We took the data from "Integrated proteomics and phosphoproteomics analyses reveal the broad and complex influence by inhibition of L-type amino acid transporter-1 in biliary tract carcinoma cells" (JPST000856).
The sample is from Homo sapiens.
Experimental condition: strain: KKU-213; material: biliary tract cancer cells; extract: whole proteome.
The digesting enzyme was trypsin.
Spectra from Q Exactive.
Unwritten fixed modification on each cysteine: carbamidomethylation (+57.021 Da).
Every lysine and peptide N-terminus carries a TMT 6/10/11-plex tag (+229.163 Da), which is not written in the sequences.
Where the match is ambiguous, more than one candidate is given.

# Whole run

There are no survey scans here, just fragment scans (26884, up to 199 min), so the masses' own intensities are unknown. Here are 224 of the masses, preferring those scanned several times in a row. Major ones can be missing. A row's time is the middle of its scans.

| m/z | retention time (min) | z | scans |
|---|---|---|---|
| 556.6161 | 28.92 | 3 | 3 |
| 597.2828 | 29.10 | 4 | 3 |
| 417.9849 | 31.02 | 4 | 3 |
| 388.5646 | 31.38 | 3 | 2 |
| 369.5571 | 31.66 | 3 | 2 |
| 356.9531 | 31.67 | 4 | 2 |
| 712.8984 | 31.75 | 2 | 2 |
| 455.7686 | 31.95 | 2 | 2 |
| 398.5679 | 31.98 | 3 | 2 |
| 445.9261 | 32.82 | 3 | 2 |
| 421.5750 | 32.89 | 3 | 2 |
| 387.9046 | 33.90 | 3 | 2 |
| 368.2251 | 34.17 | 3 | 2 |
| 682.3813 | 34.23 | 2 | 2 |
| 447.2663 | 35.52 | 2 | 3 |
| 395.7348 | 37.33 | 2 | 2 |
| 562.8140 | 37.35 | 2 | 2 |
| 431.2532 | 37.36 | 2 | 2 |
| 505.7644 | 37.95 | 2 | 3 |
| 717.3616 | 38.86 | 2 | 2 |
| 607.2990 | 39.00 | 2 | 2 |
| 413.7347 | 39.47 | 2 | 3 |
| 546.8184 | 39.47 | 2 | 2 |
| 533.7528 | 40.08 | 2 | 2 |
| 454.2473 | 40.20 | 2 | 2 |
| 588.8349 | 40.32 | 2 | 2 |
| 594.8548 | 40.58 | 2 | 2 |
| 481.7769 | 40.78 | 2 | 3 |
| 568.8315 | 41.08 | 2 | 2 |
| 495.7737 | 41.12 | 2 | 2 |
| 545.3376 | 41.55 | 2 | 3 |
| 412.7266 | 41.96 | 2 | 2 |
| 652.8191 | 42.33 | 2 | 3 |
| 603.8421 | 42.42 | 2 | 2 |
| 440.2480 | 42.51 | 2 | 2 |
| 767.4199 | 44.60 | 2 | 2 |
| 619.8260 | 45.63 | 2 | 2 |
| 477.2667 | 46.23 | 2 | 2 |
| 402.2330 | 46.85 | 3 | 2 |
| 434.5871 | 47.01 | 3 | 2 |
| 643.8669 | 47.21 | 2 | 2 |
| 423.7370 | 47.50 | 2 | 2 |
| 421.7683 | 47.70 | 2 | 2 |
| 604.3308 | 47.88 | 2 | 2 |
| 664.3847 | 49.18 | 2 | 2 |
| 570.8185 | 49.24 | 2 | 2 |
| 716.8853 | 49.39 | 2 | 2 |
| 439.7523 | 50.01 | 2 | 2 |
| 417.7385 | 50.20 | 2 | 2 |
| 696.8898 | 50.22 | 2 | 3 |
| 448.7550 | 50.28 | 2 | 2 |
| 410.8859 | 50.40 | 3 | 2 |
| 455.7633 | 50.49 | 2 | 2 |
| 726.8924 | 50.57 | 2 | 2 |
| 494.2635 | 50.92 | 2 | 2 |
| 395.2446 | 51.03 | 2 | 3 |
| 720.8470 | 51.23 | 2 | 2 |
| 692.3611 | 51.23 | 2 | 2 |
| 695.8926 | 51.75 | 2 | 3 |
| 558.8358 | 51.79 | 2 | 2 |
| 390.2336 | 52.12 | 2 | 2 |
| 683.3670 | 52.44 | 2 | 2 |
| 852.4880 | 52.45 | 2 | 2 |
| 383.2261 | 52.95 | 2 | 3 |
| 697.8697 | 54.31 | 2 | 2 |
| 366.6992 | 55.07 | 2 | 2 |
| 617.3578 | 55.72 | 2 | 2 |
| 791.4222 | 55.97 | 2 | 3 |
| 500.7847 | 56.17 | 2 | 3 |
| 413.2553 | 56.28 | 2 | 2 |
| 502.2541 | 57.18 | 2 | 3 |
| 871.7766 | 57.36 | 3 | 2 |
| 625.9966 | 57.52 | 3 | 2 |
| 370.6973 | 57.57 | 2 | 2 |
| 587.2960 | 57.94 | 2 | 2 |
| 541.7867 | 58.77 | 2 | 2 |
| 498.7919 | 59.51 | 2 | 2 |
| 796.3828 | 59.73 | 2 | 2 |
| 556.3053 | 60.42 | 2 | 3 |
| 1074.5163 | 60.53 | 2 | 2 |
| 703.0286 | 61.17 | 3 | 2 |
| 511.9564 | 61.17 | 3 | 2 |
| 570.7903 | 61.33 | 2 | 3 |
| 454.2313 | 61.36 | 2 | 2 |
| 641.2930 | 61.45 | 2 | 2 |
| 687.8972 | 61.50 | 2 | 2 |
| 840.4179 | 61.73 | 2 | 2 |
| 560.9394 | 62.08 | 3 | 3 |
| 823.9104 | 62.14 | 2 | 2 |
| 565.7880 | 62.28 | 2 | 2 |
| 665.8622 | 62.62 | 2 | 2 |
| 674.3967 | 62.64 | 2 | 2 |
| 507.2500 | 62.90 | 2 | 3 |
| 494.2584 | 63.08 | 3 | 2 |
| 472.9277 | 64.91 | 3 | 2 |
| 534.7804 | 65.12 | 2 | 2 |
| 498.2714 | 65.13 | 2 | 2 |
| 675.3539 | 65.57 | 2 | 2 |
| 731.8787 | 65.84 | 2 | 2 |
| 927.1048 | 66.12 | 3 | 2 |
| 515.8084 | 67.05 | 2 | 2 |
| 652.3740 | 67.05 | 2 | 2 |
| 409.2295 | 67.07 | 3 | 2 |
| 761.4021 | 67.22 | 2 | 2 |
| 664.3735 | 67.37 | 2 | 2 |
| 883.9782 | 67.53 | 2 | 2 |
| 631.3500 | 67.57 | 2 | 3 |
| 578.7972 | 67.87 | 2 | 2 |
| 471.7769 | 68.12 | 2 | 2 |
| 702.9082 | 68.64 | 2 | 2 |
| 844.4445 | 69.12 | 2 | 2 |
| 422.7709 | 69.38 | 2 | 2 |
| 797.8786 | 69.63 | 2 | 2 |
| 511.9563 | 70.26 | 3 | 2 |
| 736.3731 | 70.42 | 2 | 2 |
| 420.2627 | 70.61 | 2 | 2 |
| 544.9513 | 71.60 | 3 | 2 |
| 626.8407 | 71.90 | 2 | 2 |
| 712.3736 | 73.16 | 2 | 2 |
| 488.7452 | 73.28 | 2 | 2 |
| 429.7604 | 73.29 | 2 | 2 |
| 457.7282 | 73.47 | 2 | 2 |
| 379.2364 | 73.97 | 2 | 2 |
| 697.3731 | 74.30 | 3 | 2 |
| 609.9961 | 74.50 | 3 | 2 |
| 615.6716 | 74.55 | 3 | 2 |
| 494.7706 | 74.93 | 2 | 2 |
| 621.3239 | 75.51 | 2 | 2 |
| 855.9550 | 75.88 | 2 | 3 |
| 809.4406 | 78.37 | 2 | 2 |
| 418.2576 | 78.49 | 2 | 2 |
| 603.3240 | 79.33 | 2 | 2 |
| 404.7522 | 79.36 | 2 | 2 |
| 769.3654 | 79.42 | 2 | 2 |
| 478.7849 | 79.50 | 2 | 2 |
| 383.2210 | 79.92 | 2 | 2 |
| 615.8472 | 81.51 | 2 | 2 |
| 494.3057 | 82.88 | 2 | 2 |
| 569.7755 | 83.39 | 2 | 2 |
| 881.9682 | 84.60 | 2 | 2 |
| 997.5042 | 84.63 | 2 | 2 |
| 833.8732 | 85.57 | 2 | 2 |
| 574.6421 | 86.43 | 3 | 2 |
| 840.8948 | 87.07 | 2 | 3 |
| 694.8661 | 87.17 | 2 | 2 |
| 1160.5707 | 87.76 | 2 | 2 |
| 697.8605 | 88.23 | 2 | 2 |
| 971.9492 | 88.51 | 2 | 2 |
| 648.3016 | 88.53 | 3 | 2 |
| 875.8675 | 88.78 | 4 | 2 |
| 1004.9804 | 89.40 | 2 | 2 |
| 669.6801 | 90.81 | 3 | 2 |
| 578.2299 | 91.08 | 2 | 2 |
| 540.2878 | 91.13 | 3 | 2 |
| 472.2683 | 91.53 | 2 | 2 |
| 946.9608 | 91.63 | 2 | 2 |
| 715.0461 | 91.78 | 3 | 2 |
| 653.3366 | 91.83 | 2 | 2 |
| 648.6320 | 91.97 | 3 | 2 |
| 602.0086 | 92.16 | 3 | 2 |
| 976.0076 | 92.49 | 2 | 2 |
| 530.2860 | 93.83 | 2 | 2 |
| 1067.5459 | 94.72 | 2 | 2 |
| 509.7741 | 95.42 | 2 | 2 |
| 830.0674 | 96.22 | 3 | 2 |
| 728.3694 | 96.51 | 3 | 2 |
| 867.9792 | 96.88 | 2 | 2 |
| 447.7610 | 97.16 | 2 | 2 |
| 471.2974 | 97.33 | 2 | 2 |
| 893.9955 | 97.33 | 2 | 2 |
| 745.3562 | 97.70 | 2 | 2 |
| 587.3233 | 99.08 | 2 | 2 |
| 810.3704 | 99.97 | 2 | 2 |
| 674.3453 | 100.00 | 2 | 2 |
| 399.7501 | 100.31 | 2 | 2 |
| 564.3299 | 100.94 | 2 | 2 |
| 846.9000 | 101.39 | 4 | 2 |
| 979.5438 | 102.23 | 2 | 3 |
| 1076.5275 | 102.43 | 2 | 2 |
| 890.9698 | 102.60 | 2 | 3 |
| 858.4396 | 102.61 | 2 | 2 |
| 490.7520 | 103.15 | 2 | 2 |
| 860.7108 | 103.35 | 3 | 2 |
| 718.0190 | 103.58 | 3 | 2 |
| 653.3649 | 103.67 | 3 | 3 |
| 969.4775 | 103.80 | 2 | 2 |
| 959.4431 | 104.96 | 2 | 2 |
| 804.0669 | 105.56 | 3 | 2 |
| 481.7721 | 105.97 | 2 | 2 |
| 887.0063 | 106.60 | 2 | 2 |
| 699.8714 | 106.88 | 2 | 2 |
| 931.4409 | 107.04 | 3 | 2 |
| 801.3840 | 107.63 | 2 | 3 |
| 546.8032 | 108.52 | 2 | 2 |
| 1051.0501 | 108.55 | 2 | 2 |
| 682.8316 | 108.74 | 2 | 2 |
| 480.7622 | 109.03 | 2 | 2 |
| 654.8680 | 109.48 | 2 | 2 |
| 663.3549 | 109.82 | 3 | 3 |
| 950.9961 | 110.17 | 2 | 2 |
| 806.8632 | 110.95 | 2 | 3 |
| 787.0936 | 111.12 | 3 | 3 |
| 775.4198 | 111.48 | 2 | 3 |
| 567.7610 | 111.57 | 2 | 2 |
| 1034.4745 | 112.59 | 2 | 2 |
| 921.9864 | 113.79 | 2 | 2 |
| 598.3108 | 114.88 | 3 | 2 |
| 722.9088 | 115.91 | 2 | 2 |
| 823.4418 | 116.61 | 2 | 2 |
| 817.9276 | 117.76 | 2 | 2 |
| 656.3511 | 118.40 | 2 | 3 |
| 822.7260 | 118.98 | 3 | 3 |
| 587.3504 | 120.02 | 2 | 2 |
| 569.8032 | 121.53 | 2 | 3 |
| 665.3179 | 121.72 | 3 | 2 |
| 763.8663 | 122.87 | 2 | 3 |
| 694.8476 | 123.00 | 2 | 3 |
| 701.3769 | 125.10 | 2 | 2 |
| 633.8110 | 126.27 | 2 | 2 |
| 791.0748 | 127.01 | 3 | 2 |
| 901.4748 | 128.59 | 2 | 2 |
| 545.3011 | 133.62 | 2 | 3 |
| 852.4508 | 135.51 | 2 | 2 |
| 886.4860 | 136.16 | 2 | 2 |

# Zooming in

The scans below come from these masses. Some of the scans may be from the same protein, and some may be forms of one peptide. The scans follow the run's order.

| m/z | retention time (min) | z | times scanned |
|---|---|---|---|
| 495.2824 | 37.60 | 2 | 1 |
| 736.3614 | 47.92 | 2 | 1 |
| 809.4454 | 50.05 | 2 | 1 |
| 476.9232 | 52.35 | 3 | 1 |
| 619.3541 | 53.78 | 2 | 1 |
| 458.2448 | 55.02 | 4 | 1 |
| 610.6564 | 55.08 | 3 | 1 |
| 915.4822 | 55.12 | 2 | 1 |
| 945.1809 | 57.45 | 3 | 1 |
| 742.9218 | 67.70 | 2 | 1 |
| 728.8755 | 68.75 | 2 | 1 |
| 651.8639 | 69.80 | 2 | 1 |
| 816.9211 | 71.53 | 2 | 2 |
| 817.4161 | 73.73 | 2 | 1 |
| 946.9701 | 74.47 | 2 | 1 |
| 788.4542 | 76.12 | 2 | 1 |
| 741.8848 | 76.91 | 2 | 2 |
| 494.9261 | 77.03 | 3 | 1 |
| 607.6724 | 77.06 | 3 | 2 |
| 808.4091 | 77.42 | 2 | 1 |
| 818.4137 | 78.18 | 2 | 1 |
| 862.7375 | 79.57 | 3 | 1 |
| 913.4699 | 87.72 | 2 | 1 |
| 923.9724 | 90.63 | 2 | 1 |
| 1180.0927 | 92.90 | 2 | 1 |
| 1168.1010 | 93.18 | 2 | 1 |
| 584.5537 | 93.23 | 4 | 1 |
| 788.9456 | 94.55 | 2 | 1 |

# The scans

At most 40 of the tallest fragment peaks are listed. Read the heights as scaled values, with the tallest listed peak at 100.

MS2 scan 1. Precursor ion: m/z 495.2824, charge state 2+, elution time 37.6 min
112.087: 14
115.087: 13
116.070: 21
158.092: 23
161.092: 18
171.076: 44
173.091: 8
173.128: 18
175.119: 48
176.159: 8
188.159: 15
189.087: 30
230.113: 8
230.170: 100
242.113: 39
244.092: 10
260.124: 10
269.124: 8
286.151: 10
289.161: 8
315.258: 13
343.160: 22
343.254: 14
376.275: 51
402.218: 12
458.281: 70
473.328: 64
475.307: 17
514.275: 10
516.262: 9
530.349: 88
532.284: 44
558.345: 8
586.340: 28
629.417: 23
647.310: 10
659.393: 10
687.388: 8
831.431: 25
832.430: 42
Peak identities: 175.119 y1 +R, 532.284 y5, 647.310 y6 +D, 343.254 b1 +L, 458.281 b2 +D, 586.340 b4 +AG, 687.388 b5 +T, 158.092 y1-NH3, 286.151 y2-NH3, 514.275 y5-H2O, 315.258 a1, 558.345 a4, 659.393 a5, 230.113 AGT internal, 244.092 DAG internal, 112.087 imm. R-NH3, 230.170 cleaved tag
Match: LDAGTQR
Confidence: probable, 95%
Next best: none close
Source protein: Proto-oncogene tyrosine-protein kinase ROS (ROS1, P08922)

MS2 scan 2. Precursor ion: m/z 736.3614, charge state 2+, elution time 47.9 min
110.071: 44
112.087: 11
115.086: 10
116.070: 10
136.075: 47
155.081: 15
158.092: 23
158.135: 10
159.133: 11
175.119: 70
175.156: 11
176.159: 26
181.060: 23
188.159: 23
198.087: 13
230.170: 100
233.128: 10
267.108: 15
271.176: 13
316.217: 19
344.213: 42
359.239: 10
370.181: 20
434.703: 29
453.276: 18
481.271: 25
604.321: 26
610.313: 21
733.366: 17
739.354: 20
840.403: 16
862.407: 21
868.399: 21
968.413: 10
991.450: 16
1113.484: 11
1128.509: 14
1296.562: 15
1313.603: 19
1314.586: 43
Peak identities: 175.119 y1 +R, 359.239 y3 +AL, 604.321 y5 +MN, 733.366 y6 +E, 862.407 y7 +E, 991.450 y8 +E, 1128.509 y9 +H, 344.213 b1 +N, 481.271 b2 +H, 610.313 b3 +E, 739.354 b4 +E, 868.399 b5 +E, 434.703 b5++, 1113.484 b7 +MN, 158.092 y1-NH3, 271.176 y2-NH3, 316.217 a1, 453.276 a2, 840.403 a5, 267.108 HE internal, 110.071 imm. H, 112.087 imm. R-NH3, 230.170 cleaved tag
Match: NHEEEMNALR
Confidence: secure, 99%
Next best: none close
Source protein: Keratin, type I cytoskeletal 17 (KRT17, Q04695) (or a close relative), a common contaminant

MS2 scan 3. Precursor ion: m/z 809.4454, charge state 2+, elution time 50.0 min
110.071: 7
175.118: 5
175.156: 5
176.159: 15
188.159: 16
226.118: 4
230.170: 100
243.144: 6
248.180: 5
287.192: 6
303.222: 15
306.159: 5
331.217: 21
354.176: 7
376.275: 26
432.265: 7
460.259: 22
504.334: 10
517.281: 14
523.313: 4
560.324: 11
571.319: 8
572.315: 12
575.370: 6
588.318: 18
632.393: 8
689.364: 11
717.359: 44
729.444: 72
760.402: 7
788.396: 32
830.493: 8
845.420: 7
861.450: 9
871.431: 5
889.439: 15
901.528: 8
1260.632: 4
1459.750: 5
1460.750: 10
Peak identities: 376.275 y1 +K, 504.334 y2 +Q, 575.370 y3 +A, 632.393 y4 +G, 729.444 y5 +P, 830.493 y6 +T, 901.528 y7 +A, 331.217 b1 +T, 460.259 b2 +E, 517.281 b3 +G, 588.318 b4 +A, 717.359 b5 +E, 788.396 b6 +A, 889.439 b7 +T, 871.431 b7-H2O, 303.222 a1, 432.265 a2, 560.324 a4, 689.364 a5, 760.402 a6, 861.450 a7, 226.118 PGA internal, 354.176 PGAQ internal, 230.170 cleaved tag
Match: TEGAEATPGAQK
Confidence: secure, 99%
Next best: none close
Source protein: Gamma-interferon-inducible protein 16 (IFI16, Q16666)

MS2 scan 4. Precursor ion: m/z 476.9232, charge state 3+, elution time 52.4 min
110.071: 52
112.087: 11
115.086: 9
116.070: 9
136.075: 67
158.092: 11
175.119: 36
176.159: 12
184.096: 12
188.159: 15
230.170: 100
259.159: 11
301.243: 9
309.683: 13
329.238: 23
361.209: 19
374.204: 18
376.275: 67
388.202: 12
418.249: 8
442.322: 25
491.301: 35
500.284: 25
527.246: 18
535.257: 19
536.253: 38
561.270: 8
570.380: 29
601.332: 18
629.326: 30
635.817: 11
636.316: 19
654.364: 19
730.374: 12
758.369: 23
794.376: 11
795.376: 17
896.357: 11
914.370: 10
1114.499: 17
Peak identities: 376.275 y1 +K, 491.301 y2 +D, 654.364 y3 +Y, 361.209 b1 +M, 259.159 b2++ +R, 388.202 b4++ +EE, 527.246 b6++ +YD, 500.284 b2-NH3, 629.326 b3-NH3, 758.369 b4-NH3, 112.087 imm. R-NH3, 136.075 imm. Y, 230.170 cleaved tag
Match: MREEYDK
Confidence: secure, 99%
Next best: none close
Source protein: Gamma-interferon-inducible protein 16 (IFI16, Q16666)

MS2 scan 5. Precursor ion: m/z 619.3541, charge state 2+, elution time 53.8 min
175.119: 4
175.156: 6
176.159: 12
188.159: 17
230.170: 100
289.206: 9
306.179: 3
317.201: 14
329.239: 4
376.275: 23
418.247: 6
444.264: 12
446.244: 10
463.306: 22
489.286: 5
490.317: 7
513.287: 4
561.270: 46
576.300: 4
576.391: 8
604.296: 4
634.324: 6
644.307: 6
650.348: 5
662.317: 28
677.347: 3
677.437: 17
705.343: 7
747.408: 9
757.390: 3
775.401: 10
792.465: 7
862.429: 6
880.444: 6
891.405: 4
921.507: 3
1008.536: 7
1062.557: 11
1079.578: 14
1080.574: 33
Peak identities: 376.275 y1 +K, 463.306 y2 +S, 576.391 y3 +I, 677.437 y4 +T, 792.465 y5 +D, 921.507 y6 +E, 317.201 b1 +S, 446.244 b2 +E, 561.270 b3 +D, 662.317 b4 +T, 775.401 b5 +I, 862.429 b6 +S, 644.307 b4-H2O, 757.390 b5-H2O, 289.206 a1, 418.247 a2, 634.324 a4, 747.408 a5, 230.170 cleaved tag
Match: SEDTISK
Confidence: probable, 90%
Next best: SEDTLSK - outside chance, 5%
Mass alone cannot separate the I and L versions.
Source protein: Gamma-interferon-inducible protein 16 (IFI16, Q16666) (or a close relative)

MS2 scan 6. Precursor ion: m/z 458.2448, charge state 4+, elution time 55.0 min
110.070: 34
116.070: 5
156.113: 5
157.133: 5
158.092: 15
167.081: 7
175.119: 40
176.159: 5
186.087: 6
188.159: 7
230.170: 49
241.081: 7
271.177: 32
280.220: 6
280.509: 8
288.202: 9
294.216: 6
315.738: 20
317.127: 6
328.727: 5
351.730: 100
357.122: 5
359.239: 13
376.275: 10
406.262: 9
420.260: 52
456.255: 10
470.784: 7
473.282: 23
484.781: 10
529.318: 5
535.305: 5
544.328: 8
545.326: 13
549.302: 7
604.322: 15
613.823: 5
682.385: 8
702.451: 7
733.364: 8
Against scan 2, this peptide measures about 358.24 Da heavier. Recurring here: scan 2's y1, y3, y5 and y6. Moved by the same mass, divided by the ion's charge: that scan's b1 to 702.451 (b2 here), b5++ to 613.823 (b6++ here).
Peak identities: 175.119 y1 +R, 288.202 y2 +L, 359.239 y3 +A, 473.282 y4 +N, 604.322 y5 +M, 733.364 y6 +E, 294.216 b1++ +K, 702.451 b2 +N(deam), 351.730 b2++, 420.260 b3++ +H, 280.509 b3+++, 484.781 b4++ +E, 549.302 b5++ +E, 613.823 b6++ +E, 158.092 y1-NH3, 271.177 y2-NH3, 456.255 y4-NH3, 186.087 NA internal, 317.127 MNA internal, 110.070 imm. H, 230.170 cleaved tag
Match: KN(deam)HEEEMNALR
Confidence: secure, 99%
Next best: none close
Source protein: Keratin, type I cytoskeletal 17 (KRT17, Q04695) (or a close relative), a common contaminant

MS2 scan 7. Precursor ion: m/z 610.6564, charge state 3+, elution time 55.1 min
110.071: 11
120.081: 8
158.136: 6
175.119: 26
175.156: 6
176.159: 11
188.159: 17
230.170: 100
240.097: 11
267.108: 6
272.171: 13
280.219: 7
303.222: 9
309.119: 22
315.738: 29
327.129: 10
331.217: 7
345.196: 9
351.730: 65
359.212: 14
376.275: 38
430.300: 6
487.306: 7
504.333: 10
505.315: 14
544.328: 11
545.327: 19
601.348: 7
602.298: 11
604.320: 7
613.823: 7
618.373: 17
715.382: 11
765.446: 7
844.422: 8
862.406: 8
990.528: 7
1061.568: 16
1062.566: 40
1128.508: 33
Peak identities: 175.119 y1 +R, 604.320 y5, 862.406 y7 +EE, 1128.508 y9 +HE, 351.730 b2++ +KN(deam), 613.823 b6++, 110.071 imm. H, 230.170 cleaved tag
Match: KN(deam)HEEEMNALR
Confidence: uncertain, 40%
Next best: none close
Source protein: Keratin, type I cytoskeletal 17 (KRT17, Q04695) (or a close relative), a common contaminant, if the peptide is right

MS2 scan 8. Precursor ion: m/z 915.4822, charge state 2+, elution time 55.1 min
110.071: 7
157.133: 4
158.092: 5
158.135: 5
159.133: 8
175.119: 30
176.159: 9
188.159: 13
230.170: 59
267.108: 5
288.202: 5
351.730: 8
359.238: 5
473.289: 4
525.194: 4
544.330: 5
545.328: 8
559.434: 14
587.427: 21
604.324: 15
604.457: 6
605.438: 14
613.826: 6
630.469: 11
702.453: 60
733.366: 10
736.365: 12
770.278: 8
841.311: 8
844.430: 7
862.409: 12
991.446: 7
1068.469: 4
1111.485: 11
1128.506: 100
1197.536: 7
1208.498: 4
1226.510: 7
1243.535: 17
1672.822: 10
Same neutral mass as scan 6, at another charge and at about the same time. Recurring here: that scan's b2, b6++, y1, y2, y3, y4, y5 and y6.
Peak identities: 175.119 y1 +R, 288.202 y2 +L, 359.238 y3 +A, 473.289 y4 +N, 604.324 y5 +M, 733.366 y6 +E, 862.409 y7 +E, 991.446 y8 +E, 1128.506 y9 +H, 1243.535 y10 +N(deam), 587.427 b1 +K, 702.453 b2 +N(deam), 613.826 b6++, 736.365 b8++ +MN, 158.092 y1-NH3, 1111.485 y9-NH3, 1226.510 y10-NH3, 559.434 a1, 267.108 HE internal, 525.194 HEEE internal, 110.071 imm. H, 230.170 cleaved tag
Match: KN(deam)HEEEMNALR
Confidence: secure, 99%
Next best: none close
Source protein: Keratin, type I cytoskeletal 17 (KRT17, Q04695) (or a close relative), a common contaminant

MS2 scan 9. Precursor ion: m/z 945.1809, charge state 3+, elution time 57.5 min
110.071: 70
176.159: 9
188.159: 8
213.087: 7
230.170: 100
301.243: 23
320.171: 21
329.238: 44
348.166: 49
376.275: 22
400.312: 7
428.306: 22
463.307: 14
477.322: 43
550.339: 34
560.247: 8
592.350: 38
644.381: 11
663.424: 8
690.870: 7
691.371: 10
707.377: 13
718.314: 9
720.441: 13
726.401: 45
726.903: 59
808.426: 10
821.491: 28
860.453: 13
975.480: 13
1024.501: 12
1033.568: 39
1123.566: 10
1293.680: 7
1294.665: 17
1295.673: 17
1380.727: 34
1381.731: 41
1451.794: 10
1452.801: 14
Peak identities: 376.275 y1 +K, 463.307 y2 +S, 550.339 y3 +S, 230.170 cleaved tag
Match: LGSRLYGPSSVSFADDFVRSSK
Confidence: outside chance, 30%
Next best: EGATGADPLPLETSAESLALSESK picked at isotope +2 - outside chance, 15%
More than one sequence is compatible with the scan.

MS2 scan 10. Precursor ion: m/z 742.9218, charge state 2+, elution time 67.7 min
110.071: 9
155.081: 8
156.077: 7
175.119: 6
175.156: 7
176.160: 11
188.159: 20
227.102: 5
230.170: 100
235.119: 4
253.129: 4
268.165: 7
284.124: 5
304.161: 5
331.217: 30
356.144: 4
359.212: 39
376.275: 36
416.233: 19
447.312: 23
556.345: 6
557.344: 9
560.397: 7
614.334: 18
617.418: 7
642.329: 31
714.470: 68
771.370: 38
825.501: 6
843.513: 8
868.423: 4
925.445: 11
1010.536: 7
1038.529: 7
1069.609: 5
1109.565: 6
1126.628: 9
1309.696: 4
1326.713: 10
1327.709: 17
Peak identities: 376.275 y1 +K, 447.312 y2 +A, 560.397 y3 +L, 617.418 y4 +G, 714.470 y5 +P, 843.513 y6 +E, 1069.609 y8 +PE, 1126.628 y9 +G, 359.212 b1 +E, 416.233 b2 +G, 642.329 b4 +PE, 771.370 b5 +E, 868.423 b6 +P, 925.445 b7 +G, 1038.529 b8 +L, 1109.565 b9 +A, 825.501 y6-H2O, 331.217 a1, 614.334 a4, 1010.536 a8, 155.081 GP internal, 227.102 PE internal, 268.165 PGL internal, 284.124 GPE internal, 356.144 PEE internal, 230.170 cleaved tag
Match: EGPEEPGLAK
Confidence: secure, 99%
Next best: none close
Source protein: Protein FAM83H (FAM83H, Q6ZRV2)

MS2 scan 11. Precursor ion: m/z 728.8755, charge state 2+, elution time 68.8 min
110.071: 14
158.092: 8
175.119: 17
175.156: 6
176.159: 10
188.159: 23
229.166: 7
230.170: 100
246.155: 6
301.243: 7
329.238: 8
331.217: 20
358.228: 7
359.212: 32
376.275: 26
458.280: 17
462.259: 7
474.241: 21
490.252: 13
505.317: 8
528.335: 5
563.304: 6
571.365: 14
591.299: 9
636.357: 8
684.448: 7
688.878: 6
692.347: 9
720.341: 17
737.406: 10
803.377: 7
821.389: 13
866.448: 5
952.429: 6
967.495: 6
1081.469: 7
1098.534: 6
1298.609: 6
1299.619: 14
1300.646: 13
Peak identities: 376.275 y1 +K, 505.317 y2 +E, 636.357 y3 +M, 737.406 y4 +T, 866.448 y5 +E, 967.495 y6 +T, 1098.534 y7 +M, 359.212 b1 +E, 490.252 b2 +M, 591.299 b3 +T, 720.341 b4 +E, 821.389 b5 +T, 952.429 b6 +M, 1081.469 b7 +E, 803.377 b5-H2O, 331.217 a1, 462.259 a2, 563.304 a3, 692.347 a4, 230.170 cleaved tag
Match: EMTETMEK
Confidence: secure, 99%
Next best: none close
Source protein: Unconventional myosin-Va (MYO5A, Q9Y4I1)

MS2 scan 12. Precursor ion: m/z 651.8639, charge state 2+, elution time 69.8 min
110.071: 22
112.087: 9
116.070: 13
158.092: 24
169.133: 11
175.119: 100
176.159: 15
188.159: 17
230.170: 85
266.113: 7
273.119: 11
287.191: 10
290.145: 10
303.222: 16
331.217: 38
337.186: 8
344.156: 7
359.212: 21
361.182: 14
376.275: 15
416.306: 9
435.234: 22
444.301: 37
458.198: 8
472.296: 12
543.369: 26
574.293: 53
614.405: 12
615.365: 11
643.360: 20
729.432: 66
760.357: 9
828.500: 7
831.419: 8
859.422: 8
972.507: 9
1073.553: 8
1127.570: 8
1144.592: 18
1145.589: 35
Peak identities: 175.119 y1 +R, 290.145 y2 +D, 361.182 y3 +A, 574.293 y5 +VN, 760.357 y7 +AD, 859.422 y8 +V, 972.507 y9 +L, 331.217 b1 +T, 444.301 b2 +L, 543.369 b3 +V, 614.405 b4 +A, 729.432 b5 +D, 828.500 b6 +V, 158.092 y1-NH3, 273.119 y2-NH3, 344.156 y3-NH3, 458.198 y4-NH3, 303.222 a1, 416.306 a2, 112.087 imm. R-NH3, 230.170 cleaved tag
Match: TLVADVNADR
Confidence: secure, 99%
Next best: none close
Source protein: Gamma-interferon-inducible protein 16 (IFI16, Q16666)

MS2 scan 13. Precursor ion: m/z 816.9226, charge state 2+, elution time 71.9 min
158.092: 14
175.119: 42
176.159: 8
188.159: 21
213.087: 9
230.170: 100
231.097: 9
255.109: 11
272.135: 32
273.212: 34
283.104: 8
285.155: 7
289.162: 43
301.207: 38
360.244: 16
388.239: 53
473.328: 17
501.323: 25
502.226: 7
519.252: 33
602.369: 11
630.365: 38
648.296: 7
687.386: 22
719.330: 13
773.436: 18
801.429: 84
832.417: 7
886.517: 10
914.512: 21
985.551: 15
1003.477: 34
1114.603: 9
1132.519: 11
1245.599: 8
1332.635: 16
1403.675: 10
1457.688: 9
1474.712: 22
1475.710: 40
Peak identities: 175.119 y1 +R, 289.162 y2 +N, 519.252 y4 +TE, 648.296 y5 +E, 719.330 y6 +A, 832.417 y7 +L, 1003.477 y9 +GN, 1132.519 y10 +E, 1245.599 y11 +L, 1332.635 y12 +S, 301.207 b1 +A, 388.239 b2 +S, 501.323 b3 +L, 630.365 b4 +E, 687.386 b5 +G, 801.429 b6 +N, 914.512 b7 +L, 985.551 b8 +A, 158.092 y1-NH3, 272.135 y2-NH3, 502.226 y4-NH3, 273.212 a1, 360.244 a2, 473.328 a3, 602.369 a4, 773.436 a6, 886.517 a7, 213.087 ET-H2O internal, 231.097 ET internal, 285.155 GNL internal, 230.170 cleaved tag
Match: ASLEGNLAETENR
Confidence: secure, 99%
Next best: none close
Source protein: Keratin, type I cytoskeletal 17 (KRT17, Q04695) (or a close relative), a common contaminant

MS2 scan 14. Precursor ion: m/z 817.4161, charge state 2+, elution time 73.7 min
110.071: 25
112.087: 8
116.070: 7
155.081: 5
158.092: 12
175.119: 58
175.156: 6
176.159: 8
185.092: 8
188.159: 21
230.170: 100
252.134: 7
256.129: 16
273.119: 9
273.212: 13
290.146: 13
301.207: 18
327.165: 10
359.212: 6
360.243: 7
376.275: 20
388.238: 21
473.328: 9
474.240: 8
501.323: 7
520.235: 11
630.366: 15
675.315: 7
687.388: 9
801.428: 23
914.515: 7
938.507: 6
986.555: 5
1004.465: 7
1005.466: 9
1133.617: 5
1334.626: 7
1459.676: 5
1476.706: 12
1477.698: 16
Relative to scan 13, the neutral mass is about 0.99 Da heavier. The peaks in common include that scan's b1, b2, b3, b4, b5, b6, b7 and y1. Shifted by that mass: that scan's y2 to 290.146, y4 to 520.235, y9 to 1004.465.
Peak identities: 175.119 y1 +R, 290.146 y2 +N(deam), 520.235 y4 +TE, 1004.465 y9, 301.207 b1 +A, 388.238 b2 +S, 501.323 b3 +L, 630.366 b4 +E, 687.388 b5 +G, 801.428 b6 +N, 914.515 b7 +L, 158.092 y1-NH3, 273.119 y2-NH3, 273.212 a1, 360.243 a2, 473.328 a3, 112.087 imm. R-NH3, 230.170 cleaved tag, 1005.466 y9 isotope
Match: ASLEGNLAETEN(deam)R
Confidence: secure, 99%
Next best: none close
Source protein: Keratin, type I cytoskeletal 17 (KRT17, Q04695) (or a close relative), a common contaminant

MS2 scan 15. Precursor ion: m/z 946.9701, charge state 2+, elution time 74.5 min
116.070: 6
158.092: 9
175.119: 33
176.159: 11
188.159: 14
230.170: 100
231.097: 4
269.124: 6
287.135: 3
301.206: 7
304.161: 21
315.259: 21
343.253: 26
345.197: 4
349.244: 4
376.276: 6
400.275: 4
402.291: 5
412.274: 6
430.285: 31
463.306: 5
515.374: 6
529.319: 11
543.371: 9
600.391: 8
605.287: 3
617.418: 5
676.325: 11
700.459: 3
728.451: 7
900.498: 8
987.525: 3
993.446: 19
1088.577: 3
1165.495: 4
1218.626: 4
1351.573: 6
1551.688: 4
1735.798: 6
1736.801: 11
Peak identities: 175.119 y1 +R, 304.161 y2 +E, 605.287 y5 +ATE, 676.325 y6 +A, 993.446 y9 +STE, 1165.495 y11 +GD, 343.253 b1 +L, 430.285 b2 +S, 543.371 b3 +L, 600.391 b4 +G, 728.451 b5 +Q, 900.498 b7 +GD, 987.525 b8 +S, 1088.577 b9 +T, 158.092 y1-NH3, 287.135 y2-NH3, 412.274 b2-H2O, 315.259 a1, 402.291 a2, 515.374 a3, 700.459 a5, 231.097 TE internal, 230.170 cleaved tag
Match: LSLGQGDSTEAATEER
Confidence: secure, 99%
Next best: none close
Source protein: Protein FAM83H (FAM83H, Q6ZRV2)

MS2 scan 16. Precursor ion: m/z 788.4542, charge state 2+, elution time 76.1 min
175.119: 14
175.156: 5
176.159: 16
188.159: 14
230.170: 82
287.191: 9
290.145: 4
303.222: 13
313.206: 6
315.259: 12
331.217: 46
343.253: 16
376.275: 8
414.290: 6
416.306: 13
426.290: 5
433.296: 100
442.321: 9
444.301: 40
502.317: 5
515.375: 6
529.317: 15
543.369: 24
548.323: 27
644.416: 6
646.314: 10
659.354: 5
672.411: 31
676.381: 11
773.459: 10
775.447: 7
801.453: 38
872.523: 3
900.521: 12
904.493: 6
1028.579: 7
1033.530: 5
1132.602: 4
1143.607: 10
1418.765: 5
Peak identities: 376.275 y1 +K, 433.296 y2 +G, 548.323 y3 +D, 676.381 y4 +Q, 775.447 y5 +V, 904.493 y6 +E, 1033.530 y7 +E, 1132.602 y8 +V, 331.217 b1 +T, 444.301 b2 +I, 543.369 b3 +V, 672.411 b4 +E, 801.453 b5 +E, 900.521 b6 +V, 1028.579 b7 +Q, 1143.607 b8 +D, 659.354 y4-NH3, 426.290 b2-H2O, 303.222 a1, 416.306 a2, 515.375 a3, 644.416 a4, 773.459 a5, 872.523 a6, 230.170 cleaved tag
Match: TIVEEVQDGK
Confidence: secure, 99%
Next best: none close
Source protein: Keratin, type I cytoskeletal 17 (KRT17, Q04695) (or a close relative), a common contaminant

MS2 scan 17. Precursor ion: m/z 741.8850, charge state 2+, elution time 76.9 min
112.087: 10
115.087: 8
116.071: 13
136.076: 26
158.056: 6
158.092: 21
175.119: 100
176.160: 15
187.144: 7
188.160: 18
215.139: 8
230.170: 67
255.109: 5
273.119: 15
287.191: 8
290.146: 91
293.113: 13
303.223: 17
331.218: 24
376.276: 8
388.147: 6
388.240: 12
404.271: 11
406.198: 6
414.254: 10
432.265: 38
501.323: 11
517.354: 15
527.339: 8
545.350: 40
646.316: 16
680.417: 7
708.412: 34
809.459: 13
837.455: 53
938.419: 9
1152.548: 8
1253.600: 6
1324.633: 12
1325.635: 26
Peak identities: 175.119 y1 +R, 290.146 y2 +D, 646.316 y5 +IQD, 938.419 y7 +YE, 1152.548 y9 +TI, 331.218 b1 +T, 432.265 b2 +T, 545.350 b3 +I, 708.412 b4 +Y, 837.455 b5 +E, 158.092 y1-NH3, 273.119 y2-NH3, 388.147 y3-NH3, 414.254 b2-H2O, 527.339 b3-H2O, 303.223 a1, 404.271 a2, 517.354 a3, 680.417 a4, 809.459 a5, 187.144 TI-CO internal, 215.139 TI internal, 293.113 YE internal, 406.198 IYE internal, 112.087 imm. R-NH3, 136.076 imm. Y, 230.170 cleaved tag
Match: TTIYEIQDDR
Confidence: secure, 99%
Next best: none close
Source protein: Gamma-interferon-inducible protein 16 (IFI16, Q16666)

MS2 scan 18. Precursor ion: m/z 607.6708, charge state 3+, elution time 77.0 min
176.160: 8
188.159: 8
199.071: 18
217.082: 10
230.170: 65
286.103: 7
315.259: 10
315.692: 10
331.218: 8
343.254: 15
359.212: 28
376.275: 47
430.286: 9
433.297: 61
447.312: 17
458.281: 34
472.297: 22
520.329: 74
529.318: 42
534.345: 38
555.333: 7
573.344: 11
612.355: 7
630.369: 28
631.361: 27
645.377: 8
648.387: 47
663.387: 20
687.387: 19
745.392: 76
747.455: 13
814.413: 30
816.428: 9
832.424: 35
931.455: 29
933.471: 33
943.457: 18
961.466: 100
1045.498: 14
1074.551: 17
Peak identities: 376.275 y1 +K, 433.297 y2 +G, 520.329 y3 +S, 648.387 y4 +Q, 747.455 y5 +V, 359.212 b1 +E, 458.281 b2 +V, 529.318 b3 +A, 630.369 b4 +T, 745.392 b5 +N(deam), 832.424 b6 +S, 961.466 b7 +E, 1074.551 b8 +L, 631.361 y4-NH3, 315.692 y4-H2O++, 612.355 b4-H2O, 814.413 b6-H2O, 943.457 b7-H2O, 331.218 a1, 430.286 a2, 933.471 a7, 199.071 TN(deam)-H2O internal, 217.082 TN(deam) internal, 230.170 cleaved tag
Match: EVATN(deam)SELVQSGK
Confidence: secure, 99%
Next best: none close
Source protein: Keratin, type I cytoskeletal 17 (KRT17, Q04695) (or a close relative), a common contaminant

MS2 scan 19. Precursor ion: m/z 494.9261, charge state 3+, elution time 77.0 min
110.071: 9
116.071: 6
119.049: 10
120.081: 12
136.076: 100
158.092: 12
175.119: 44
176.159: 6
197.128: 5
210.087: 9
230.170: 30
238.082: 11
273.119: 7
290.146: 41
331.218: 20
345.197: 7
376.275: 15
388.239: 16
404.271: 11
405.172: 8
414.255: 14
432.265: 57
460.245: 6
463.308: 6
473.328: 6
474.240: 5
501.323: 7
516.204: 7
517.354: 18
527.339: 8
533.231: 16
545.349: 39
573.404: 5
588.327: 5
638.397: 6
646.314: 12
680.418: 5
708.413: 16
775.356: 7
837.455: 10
The same neutral mass as scan 17, at another charge and at about the same time. The peaks in common include that scan's b1, b2, b3, b4, b5, y1, y2 and y5.
Peak identities: 175.119 y1 +R, 290.146 y2 +D, 405.172 y3 +D, 533.231 y4 +Q, 646.314 y5 +I, 775.356 y6 +E, 331.218 b1 +T, 432.265 b2 +T, 545.349 b3 +I, 708.413 b4 +Y, 837.455 b5 +E, 158.092 y1-NH3, 273.119 y2-NH3, 516.204 y4-NH3, 414.255 b2-H2O, 527.339 b3-H2O, 404.271 a2, 517.354 a3, 680.418 a4, 136.076 imm. Y, 230.170 cleaved tag
Match: TTIYEIQDDR
Confidence: secure, 99%
Next best: none close
Source protein: Gamma-interferon-inducible protein 16 (IFI16, Q16666)

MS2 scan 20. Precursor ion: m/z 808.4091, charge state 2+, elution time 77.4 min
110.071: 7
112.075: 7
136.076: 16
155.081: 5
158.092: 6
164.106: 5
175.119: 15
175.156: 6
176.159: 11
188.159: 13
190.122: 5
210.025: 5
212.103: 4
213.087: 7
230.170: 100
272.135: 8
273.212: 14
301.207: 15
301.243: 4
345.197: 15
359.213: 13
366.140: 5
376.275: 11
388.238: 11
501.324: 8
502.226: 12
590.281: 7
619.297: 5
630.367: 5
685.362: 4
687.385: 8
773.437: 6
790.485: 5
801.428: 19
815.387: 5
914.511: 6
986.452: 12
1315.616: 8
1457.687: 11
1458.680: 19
Relative to scan 13, the neutral mass is about 17.03 Da lighter. Recurring here: that scan's b1, b2, b3, b4, b5, b6, b7 and y1. Moved by the same mass: that scan's y2 to 272.135, y4 to 502.226, y7 to 815.387, y9 to 986.452, y12 to 1315.616.
Peak identities: 175.119 y1 +R, 272.135 y2 +N(-nh3), 502.226 y4 +TE, 815.387 y7 +LAE, 986.452 y9 +GN, 1315.616 y12 +SLE, 301.207 b1 +A, 388.238 b2 +S, 501.324 b3 +L, 630.367 b4 +E, 687.385 b5 +G, 801.428 b6 +N, 914.511 b7 +L, 158.092 y1-NH3, 273.212 a1, 773.437 a6, 230.170 cleaved tag
Match: ASLEGNLAETEN(-nh3)R
Confidence: favoured, 70%
Next best: none close
Source protein: Keratin, type I cytoskeletal 17 (KRT17, Q04695) (or a close relative), a common contaminant, if the peptide is right

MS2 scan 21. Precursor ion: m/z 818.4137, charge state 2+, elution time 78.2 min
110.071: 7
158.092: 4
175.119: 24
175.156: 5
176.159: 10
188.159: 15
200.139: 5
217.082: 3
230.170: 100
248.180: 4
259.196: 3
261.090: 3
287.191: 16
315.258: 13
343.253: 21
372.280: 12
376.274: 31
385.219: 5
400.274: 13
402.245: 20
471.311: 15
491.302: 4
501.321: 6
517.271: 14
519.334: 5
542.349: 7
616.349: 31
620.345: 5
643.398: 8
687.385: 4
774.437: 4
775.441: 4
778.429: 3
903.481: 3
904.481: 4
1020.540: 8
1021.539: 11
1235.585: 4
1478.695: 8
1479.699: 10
Peak identities: 175.119 y1 +R, 402.245 y3 +NI, 517.271 y4 +D, 343.253 b1 +L, 471.311 b2 +Q, 542.349 b3 +A, 643.398 b4 +T, 774.437 b5 +M, 903.481 b6 +E, 158.092 y1-NH3, 385.219 y3-NH3, 315.258 a1, 230.170 cleaved tag
Match: LQATMETDDNIR
Confidence: secure, 99%
Next best: none close
Source protein: Lipopolysaccharide-responsive and beige-like anchor protein (LRBA, P50851)

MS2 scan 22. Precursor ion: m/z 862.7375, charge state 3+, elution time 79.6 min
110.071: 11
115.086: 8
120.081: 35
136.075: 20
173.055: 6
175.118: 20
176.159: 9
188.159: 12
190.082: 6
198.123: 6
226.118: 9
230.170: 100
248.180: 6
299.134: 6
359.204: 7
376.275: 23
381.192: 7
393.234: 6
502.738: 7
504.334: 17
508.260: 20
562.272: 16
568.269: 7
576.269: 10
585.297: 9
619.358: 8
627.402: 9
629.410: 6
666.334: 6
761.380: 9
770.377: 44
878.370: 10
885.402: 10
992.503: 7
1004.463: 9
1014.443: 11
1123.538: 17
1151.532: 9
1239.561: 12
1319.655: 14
Peak identities: 175.118 y1 +R, 359.204 y3 +SP, 585.297 y5 +PE, 770.377 y7 +GQ, 885.402 y8 +N(deam), 1014.443 y9 +E, 1239.561 y11 +PQ, 761.380 b4, 381.192 b4++, 1004.463 b7 +EGG, 502.738 b7++, 1151.532 b8 +F, 576.269 b8++, 568.269 y5-NH3, 1123.538 a8, 120.081 imm. F, 230.170 cleaved tag
Match: RMEDEGGFPVPQEN(deam)GQPESPR
Confidence: secure, 99%
Next best: none close
Source protein: Protein FAM83H (FAM83H, Q6ZRV2)

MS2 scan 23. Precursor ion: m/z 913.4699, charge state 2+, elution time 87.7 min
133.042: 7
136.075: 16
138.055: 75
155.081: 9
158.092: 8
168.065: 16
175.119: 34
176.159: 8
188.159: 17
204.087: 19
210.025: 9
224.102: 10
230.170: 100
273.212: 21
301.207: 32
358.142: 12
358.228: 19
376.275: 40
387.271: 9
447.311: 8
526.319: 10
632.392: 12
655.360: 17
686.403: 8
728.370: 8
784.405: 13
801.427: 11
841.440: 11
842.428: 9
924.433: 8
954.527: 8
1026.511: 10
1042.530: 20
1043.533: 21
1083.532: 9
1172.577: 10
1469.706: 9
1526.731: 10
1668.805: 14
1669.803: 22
Peak identities: 175.119 y1 +R, 387.271 y3 +VL, 801.427 y7, 1042.530 y10 +GPS, 301.207 b1 +A, 358.228 b2 +G, 526.319 b4 +PA, 655.360 b5 +E, 784.405 b6 +E, 158.092 y1-NH3, 273.212 a1, 358.142 PME internal, 230.170 cleaved tag, 1043.533 y10 isotope
Match: AGPAEEGPSGPMEVLR
Confidence: secure, 99%
Next best: none close
Source protein: Protein FAM83H (FAM83H, Q6ZRV2)

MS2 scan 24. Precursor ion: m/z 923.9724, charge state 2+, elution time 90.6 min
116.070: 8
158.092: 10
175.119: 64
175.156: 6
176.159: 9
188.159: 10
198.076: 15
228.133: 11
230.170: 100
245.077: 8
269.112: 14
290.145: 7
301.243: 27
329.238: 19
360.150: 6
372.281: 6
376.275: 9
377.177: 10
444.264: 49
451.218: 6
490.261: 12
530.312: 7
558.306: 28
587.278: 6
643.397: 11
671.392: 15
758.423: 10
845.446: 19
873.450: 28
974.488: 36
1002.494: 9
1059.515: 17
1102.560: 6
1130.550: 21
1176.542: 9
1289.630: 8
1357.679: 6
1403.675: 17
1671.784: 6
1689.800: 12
Peak identities: 175.119 y1 +R, 290.145 y2 +D, 377.177 y3 +S, 490.261 y4 +I, 845.446 y8, 974.488 y9 +E, 1176.542 y11 +SD, 1289.630 y12 +L, 1403.675 y13 +N, 329.238 b1 +V, 444.264 b2 +D, 558.306 b3 +N, 671.392 b4 +L, 758.423 b5 +S, 873.450 b6 +D, 1002.494 b7 +E, 1059.515 b8 +G, 1130.550 b9 +A, 1357.679 b11 +LN, 158.092 y1-NH3, 360.150 y3-NH3, 587.278 y5-NH3, 301.243 a1, 530.312 a3, 643.397 a4, 1102.560 a9, 228.133 NL internal, 245.077 DE internal, 230.170 cleaved tag
Match: VDNLSDEGALNISDR
Confidence: secure, 99%
Next best: none close
Source protein: Protein transport protein Sec24A (SEC24A, O95486)

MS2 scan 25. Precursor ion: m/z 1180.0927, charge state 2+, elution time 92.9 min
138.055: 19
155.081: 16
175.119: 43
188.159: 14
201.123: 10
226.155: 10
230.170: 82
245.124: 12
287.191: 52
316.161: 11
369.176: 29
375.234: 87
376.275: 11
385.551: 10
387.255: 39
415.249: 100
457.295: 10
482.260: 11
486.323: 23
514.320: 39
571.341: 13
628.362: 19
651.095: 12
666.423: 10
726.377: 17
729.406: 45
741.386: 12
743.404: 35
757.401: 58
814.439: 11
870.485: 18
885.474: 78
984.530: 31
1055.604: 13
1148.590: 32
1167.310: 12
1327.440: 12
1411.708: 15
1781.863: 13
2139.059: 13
Peak identities: 175.119 y1 +R, 375.234 y3 +LS, 743.404 y7, 814.439 y8 +A, 885.474 y9 +A, 287.191 b1 +G, 415.249 b2 +Q, 514.320 b3 +V, 571.341 b4 +G, 628.362 b5 +G, 757.401 b6 +E, 870.485 b7 +I, 984.530 b8 +N, 245.124 y2-NH3, 726.377 y7-NH3, 1781.863 y18-CH4SO, 387.255 a2, 486.323 a3, 729.406 a6, 155.081 PG internal, 201.123 LS internal, 369.176 PGVD internal, 482.260 PGVDL internal, 230.170 cleaved tag
Match: GQVGGEINVEM(ox)DAAPGVDLSR
Confidence: secure, 99%
Next best: none close
Source protein: Keratin, type I cytoskeletal 17 (KRT17, Q04695) (or a close relative), a common contaminant

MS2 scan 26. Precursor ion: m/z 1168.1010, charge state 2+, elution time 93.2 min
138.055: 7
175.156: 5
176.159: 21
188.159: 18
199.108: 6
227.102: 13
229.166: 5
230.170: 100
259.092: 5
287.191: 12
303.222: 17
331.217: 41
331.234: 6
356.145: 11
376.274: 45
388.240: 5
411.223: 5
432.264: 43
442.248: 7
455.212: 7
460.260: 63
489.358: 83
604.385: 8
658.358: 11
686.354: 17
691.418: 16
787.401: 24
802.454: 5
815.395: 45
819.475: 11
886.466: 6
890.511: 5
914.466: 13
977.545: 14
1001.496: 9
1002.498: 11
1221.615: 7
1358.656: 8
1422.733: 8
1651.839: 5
Peak identities: 376.274 y1 +K, 489.358 y2 +L, 604.385 y3 +D, 691.418 y4 +S, 819.475 y5 +Q, 890.511 y6 +A, 977.545 y7 +S, 1221.615 y9 +ED, 331.217 b1 +T, 460.260 b2 +E, 686.354 b4 +PE, 815.395 b5 +E, 914.466 b6 +V, 1001.496 b7 +S, 1358.656 b10 +IED, 802.454 y5-NH3, 442.248 b2-H2O, 303.222 a1, 432.264 a2, 658.358 a4, 787.401 a5, 886.466 a6, 199.108 EP-CO internal, 227.102 EP internal, 259.092 EE internal, 356.145 EPE internal, 455.212 PEEV internal, 230.170 cleaved tag, 1002.498 b7 isotope
Match: TEPEEVSIEDSAQSDLK
Confidence: secure, 99%
Next best: none close
Source protein: Gamma-interferon-inducible protein 16 (IFI16, Q16666)

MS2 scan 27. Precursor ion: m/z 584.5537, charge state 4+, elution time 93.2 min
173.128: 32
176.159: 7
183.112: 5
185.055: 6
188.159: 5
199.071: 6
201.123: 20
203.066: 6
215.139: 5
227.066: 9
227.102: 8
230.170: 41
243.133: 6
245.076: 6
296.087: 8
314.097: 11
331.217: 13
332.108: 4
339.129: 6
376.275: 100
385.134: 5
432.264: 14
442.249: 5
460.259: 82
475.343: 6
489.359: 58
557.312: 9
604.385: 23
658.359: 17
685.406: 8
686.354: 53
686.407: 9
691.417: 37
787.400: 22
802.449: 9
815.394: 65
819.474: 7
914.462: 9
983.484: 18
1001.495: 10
Same neutral mass as scan 26, at another charge and at about the same time. Shared peaks include scan 26's b5, b6, b7, y1, y2, y3, y4 and y5.
Peak identities: 376.275 y1 +K, 489.359 y2 +L, 604.385 y3 +D, 691.417 y4 +S, 819.474 y5 +Q, 331.217 b1 +T, 460.259 b2 +E, 557.312 b3 +P, 686.354 b4 +E, 815.394 b5 +E, 914.462 b6 +V, 1001.495 b7 +S, 802.449 y5-NH3, 442.249 b2-H2O, 983.484 b7-H2O, 432.264 a2, 658.359 a4, 787.400 a5, 173.128 SI-CO internal, 183.112 SI-H2O internal, 185.055 DS-H2O internal, 201.123 SI internal, 203.066 DS internal, 215.139 IE-CO internal, 227.066 ED-H2O internal, 227.102 EP internal, 243.133 IE internal, 245.076 ED internal, 314.097 EDS-H2O internal, 332.108 EDS internal, 230.170 cleaved tag
Match: TEPEEVSIEDSAQSDLK
Confidence: secure, 99%
Next best: none close
Source protein: Gamma-interferon-inducible protein 16 (IFI16, Q16666)

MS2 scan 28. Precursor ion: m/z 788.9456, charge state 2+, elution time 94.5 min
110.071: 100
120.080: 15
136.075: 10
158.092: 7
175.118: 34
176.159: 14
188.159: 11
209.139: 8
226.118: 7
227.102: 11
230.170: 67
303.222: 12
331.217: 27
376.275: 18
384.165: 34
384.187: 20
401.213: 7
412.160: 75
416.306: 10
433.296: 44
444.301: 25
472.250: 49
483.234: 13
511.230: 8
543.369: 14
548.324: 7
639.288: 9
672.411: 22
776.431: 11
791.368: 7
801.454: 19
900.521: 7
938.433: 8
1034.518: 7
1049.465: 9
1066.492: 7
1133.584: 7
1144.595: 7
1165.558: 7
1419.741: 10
Relative to scan 16, the neutral mass is about 0.98 Da heavier. Shared peaks include that scan's b2, b3, b4, b5, b6, y1, y2 and y3. Shifted by that mass: that scan's b8 to 1144.595, y5 to 776.431, y7 to 1034.518, y8 to 1133.584.
Peak identities: 376.275 y1 +K, 433.296 y2 +G, 548.324 y3 +D, 776.431 y5 +VQ(deam), 1034.518 y7 +EE, 1133.584 y8 +V, 331.217 b1 +T, 444.301 b2 +I, 543.369 b3 +V, 672.411 b4 +E, 801.454 b5 +E, 900.521 b6 +V, 1144.595 b8 +Q(deam)D, 303.222 a1, 416.306 a2, 230.170 cleaved tag
Match: TIVEEVQ(deam)DGK
Confidence: secure, 99%
Next best: none close
Source protein: Keratin, type I cytoskeletal 17 (KRT17, Q04695) (or a close relative), a common contaminant

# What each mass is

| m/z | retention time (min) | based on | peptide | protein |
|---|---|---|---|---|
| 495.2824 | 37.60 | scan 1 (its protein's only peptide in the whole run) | LDAGTQR | ROS1 (rests on one peptide) |
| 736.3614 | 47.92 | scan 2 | NHEEEMNALR | KRT17 (or a close relative), a contaminant |
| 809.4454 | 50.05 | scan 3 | TEGAEATPGAQK | IFI16 |
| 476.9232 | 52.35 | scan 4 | MREEYDK | IFI16 |
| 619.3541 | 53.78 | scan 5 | SEDTISK | IFI16 (or a close relative) |
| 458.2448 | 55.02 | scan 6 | KN(deam)HEEEMNALR | KRT17 (or a close relative), a contaminant |
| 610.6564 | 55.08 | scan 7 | KN(deam)HEEEMNALR (only a guess) | KRT17 (or a close relative), a contaminant, if the peptide is right |
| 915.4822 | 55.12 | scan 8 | KN(deam)HEEEMNALR | KRT17 (or a close relative), a contaminant |
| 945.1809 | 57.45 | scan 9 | LGSRLYGPSSVSFADDFVRSSK (only a guess) | - |
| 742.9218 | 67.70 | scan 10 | EGPEEPGLAK | FAM83H |
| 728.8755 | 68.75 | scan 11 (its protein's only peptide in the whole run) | EMTETMEK | MYO5A (rests on one peptide) |
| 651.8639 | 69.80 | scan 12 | TLVADVNADR | IFI16 |
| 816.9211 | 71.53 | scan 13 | ASLEGNLAETENR | KRT17 (or a close relative), a contaminant |
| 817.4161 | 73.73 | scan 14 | ASLEGNLAETEN(deam)R | KRT17 (or a close relative), a contaminant |
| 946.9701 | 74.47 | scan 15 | LSLGQGDSTEAATEER | FAM83H |
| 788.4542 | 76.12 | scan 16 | TIVEEVQDGK | KRT17 (or a close relative), a contaminant |
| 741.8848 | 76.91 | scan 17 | TTIYEIQDDR | IFI16 |
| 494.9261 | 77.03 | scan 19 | TTIYEIQDDR | IFI16 |
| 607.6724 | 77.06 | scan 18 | EVATN(deam)SELVQSGK | KRT17 (or a close relative), a contaminant |
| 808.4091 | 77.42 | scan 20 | ASLEGNLAETEN(-nh3)R (uncertain) | KRT17 (or a close relative), a contaminant, if the peptide is right |
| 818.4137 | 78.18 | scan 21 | LQATMETDDNIR | LRBA |
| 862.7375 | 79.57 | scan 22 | RMEDEGGFPVPQEN(deam)GQPESPR | FAM83H |
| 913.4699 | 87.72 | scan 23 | AGPAEEGPSGPMEVLR | FAM83H |
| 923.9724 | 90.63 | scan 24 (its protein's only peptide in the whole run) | VDNLSDEGALNISDR | SEC24A (rests on one peptide) |
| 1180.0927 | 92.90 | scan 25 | GQVGGEINVEM(ox)DAAPGVDLSR | KRT17 (or a close relative), a contaminant |
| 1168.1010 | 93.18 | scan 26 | TEPEEVSIEDSAQSDLK | IFI16 |
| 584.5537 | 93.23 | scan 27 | TEPEEVSIEDSAQSDLK | IFI16 |
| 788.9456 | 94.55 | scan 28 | TIVEEVQ(deam)DGK | KRT17 (or a close relative), a contaminant |

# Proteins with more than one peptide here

- Scans 2, 6, 8, 13, 14, 16, 18, 25 and 28: 6 peptides of Keratin, type I cytoskeletal 17 (KRT17, Q04695), a common contaminant. These scans cover residues 220-251, 285-297, 322-334 and 410-419 of its 432 residues. 3 of the peptides could also come from a close relative. Scans 7 and 20 may belong here too.
- Scans 3, 4, 5, 12, 17, 19, 26 and 27: 6 peptides of Gamma-interferon-inducible protein 16 (IFI16, Q16666). These scans cover residues 39-45, 117-128, 331-340, 445-451, 562-578 and 648-657 of its 785 residues. 1 of the peptides could also come from a close relative.
- Scans 10, 15, 22 and 23: 4 peptides of Protein FAM83H (FAM83H, Q6ZRV2). These scans cover residues 655-664, 948-963, 980-1000 and 1002-1017 of its 1179 residues.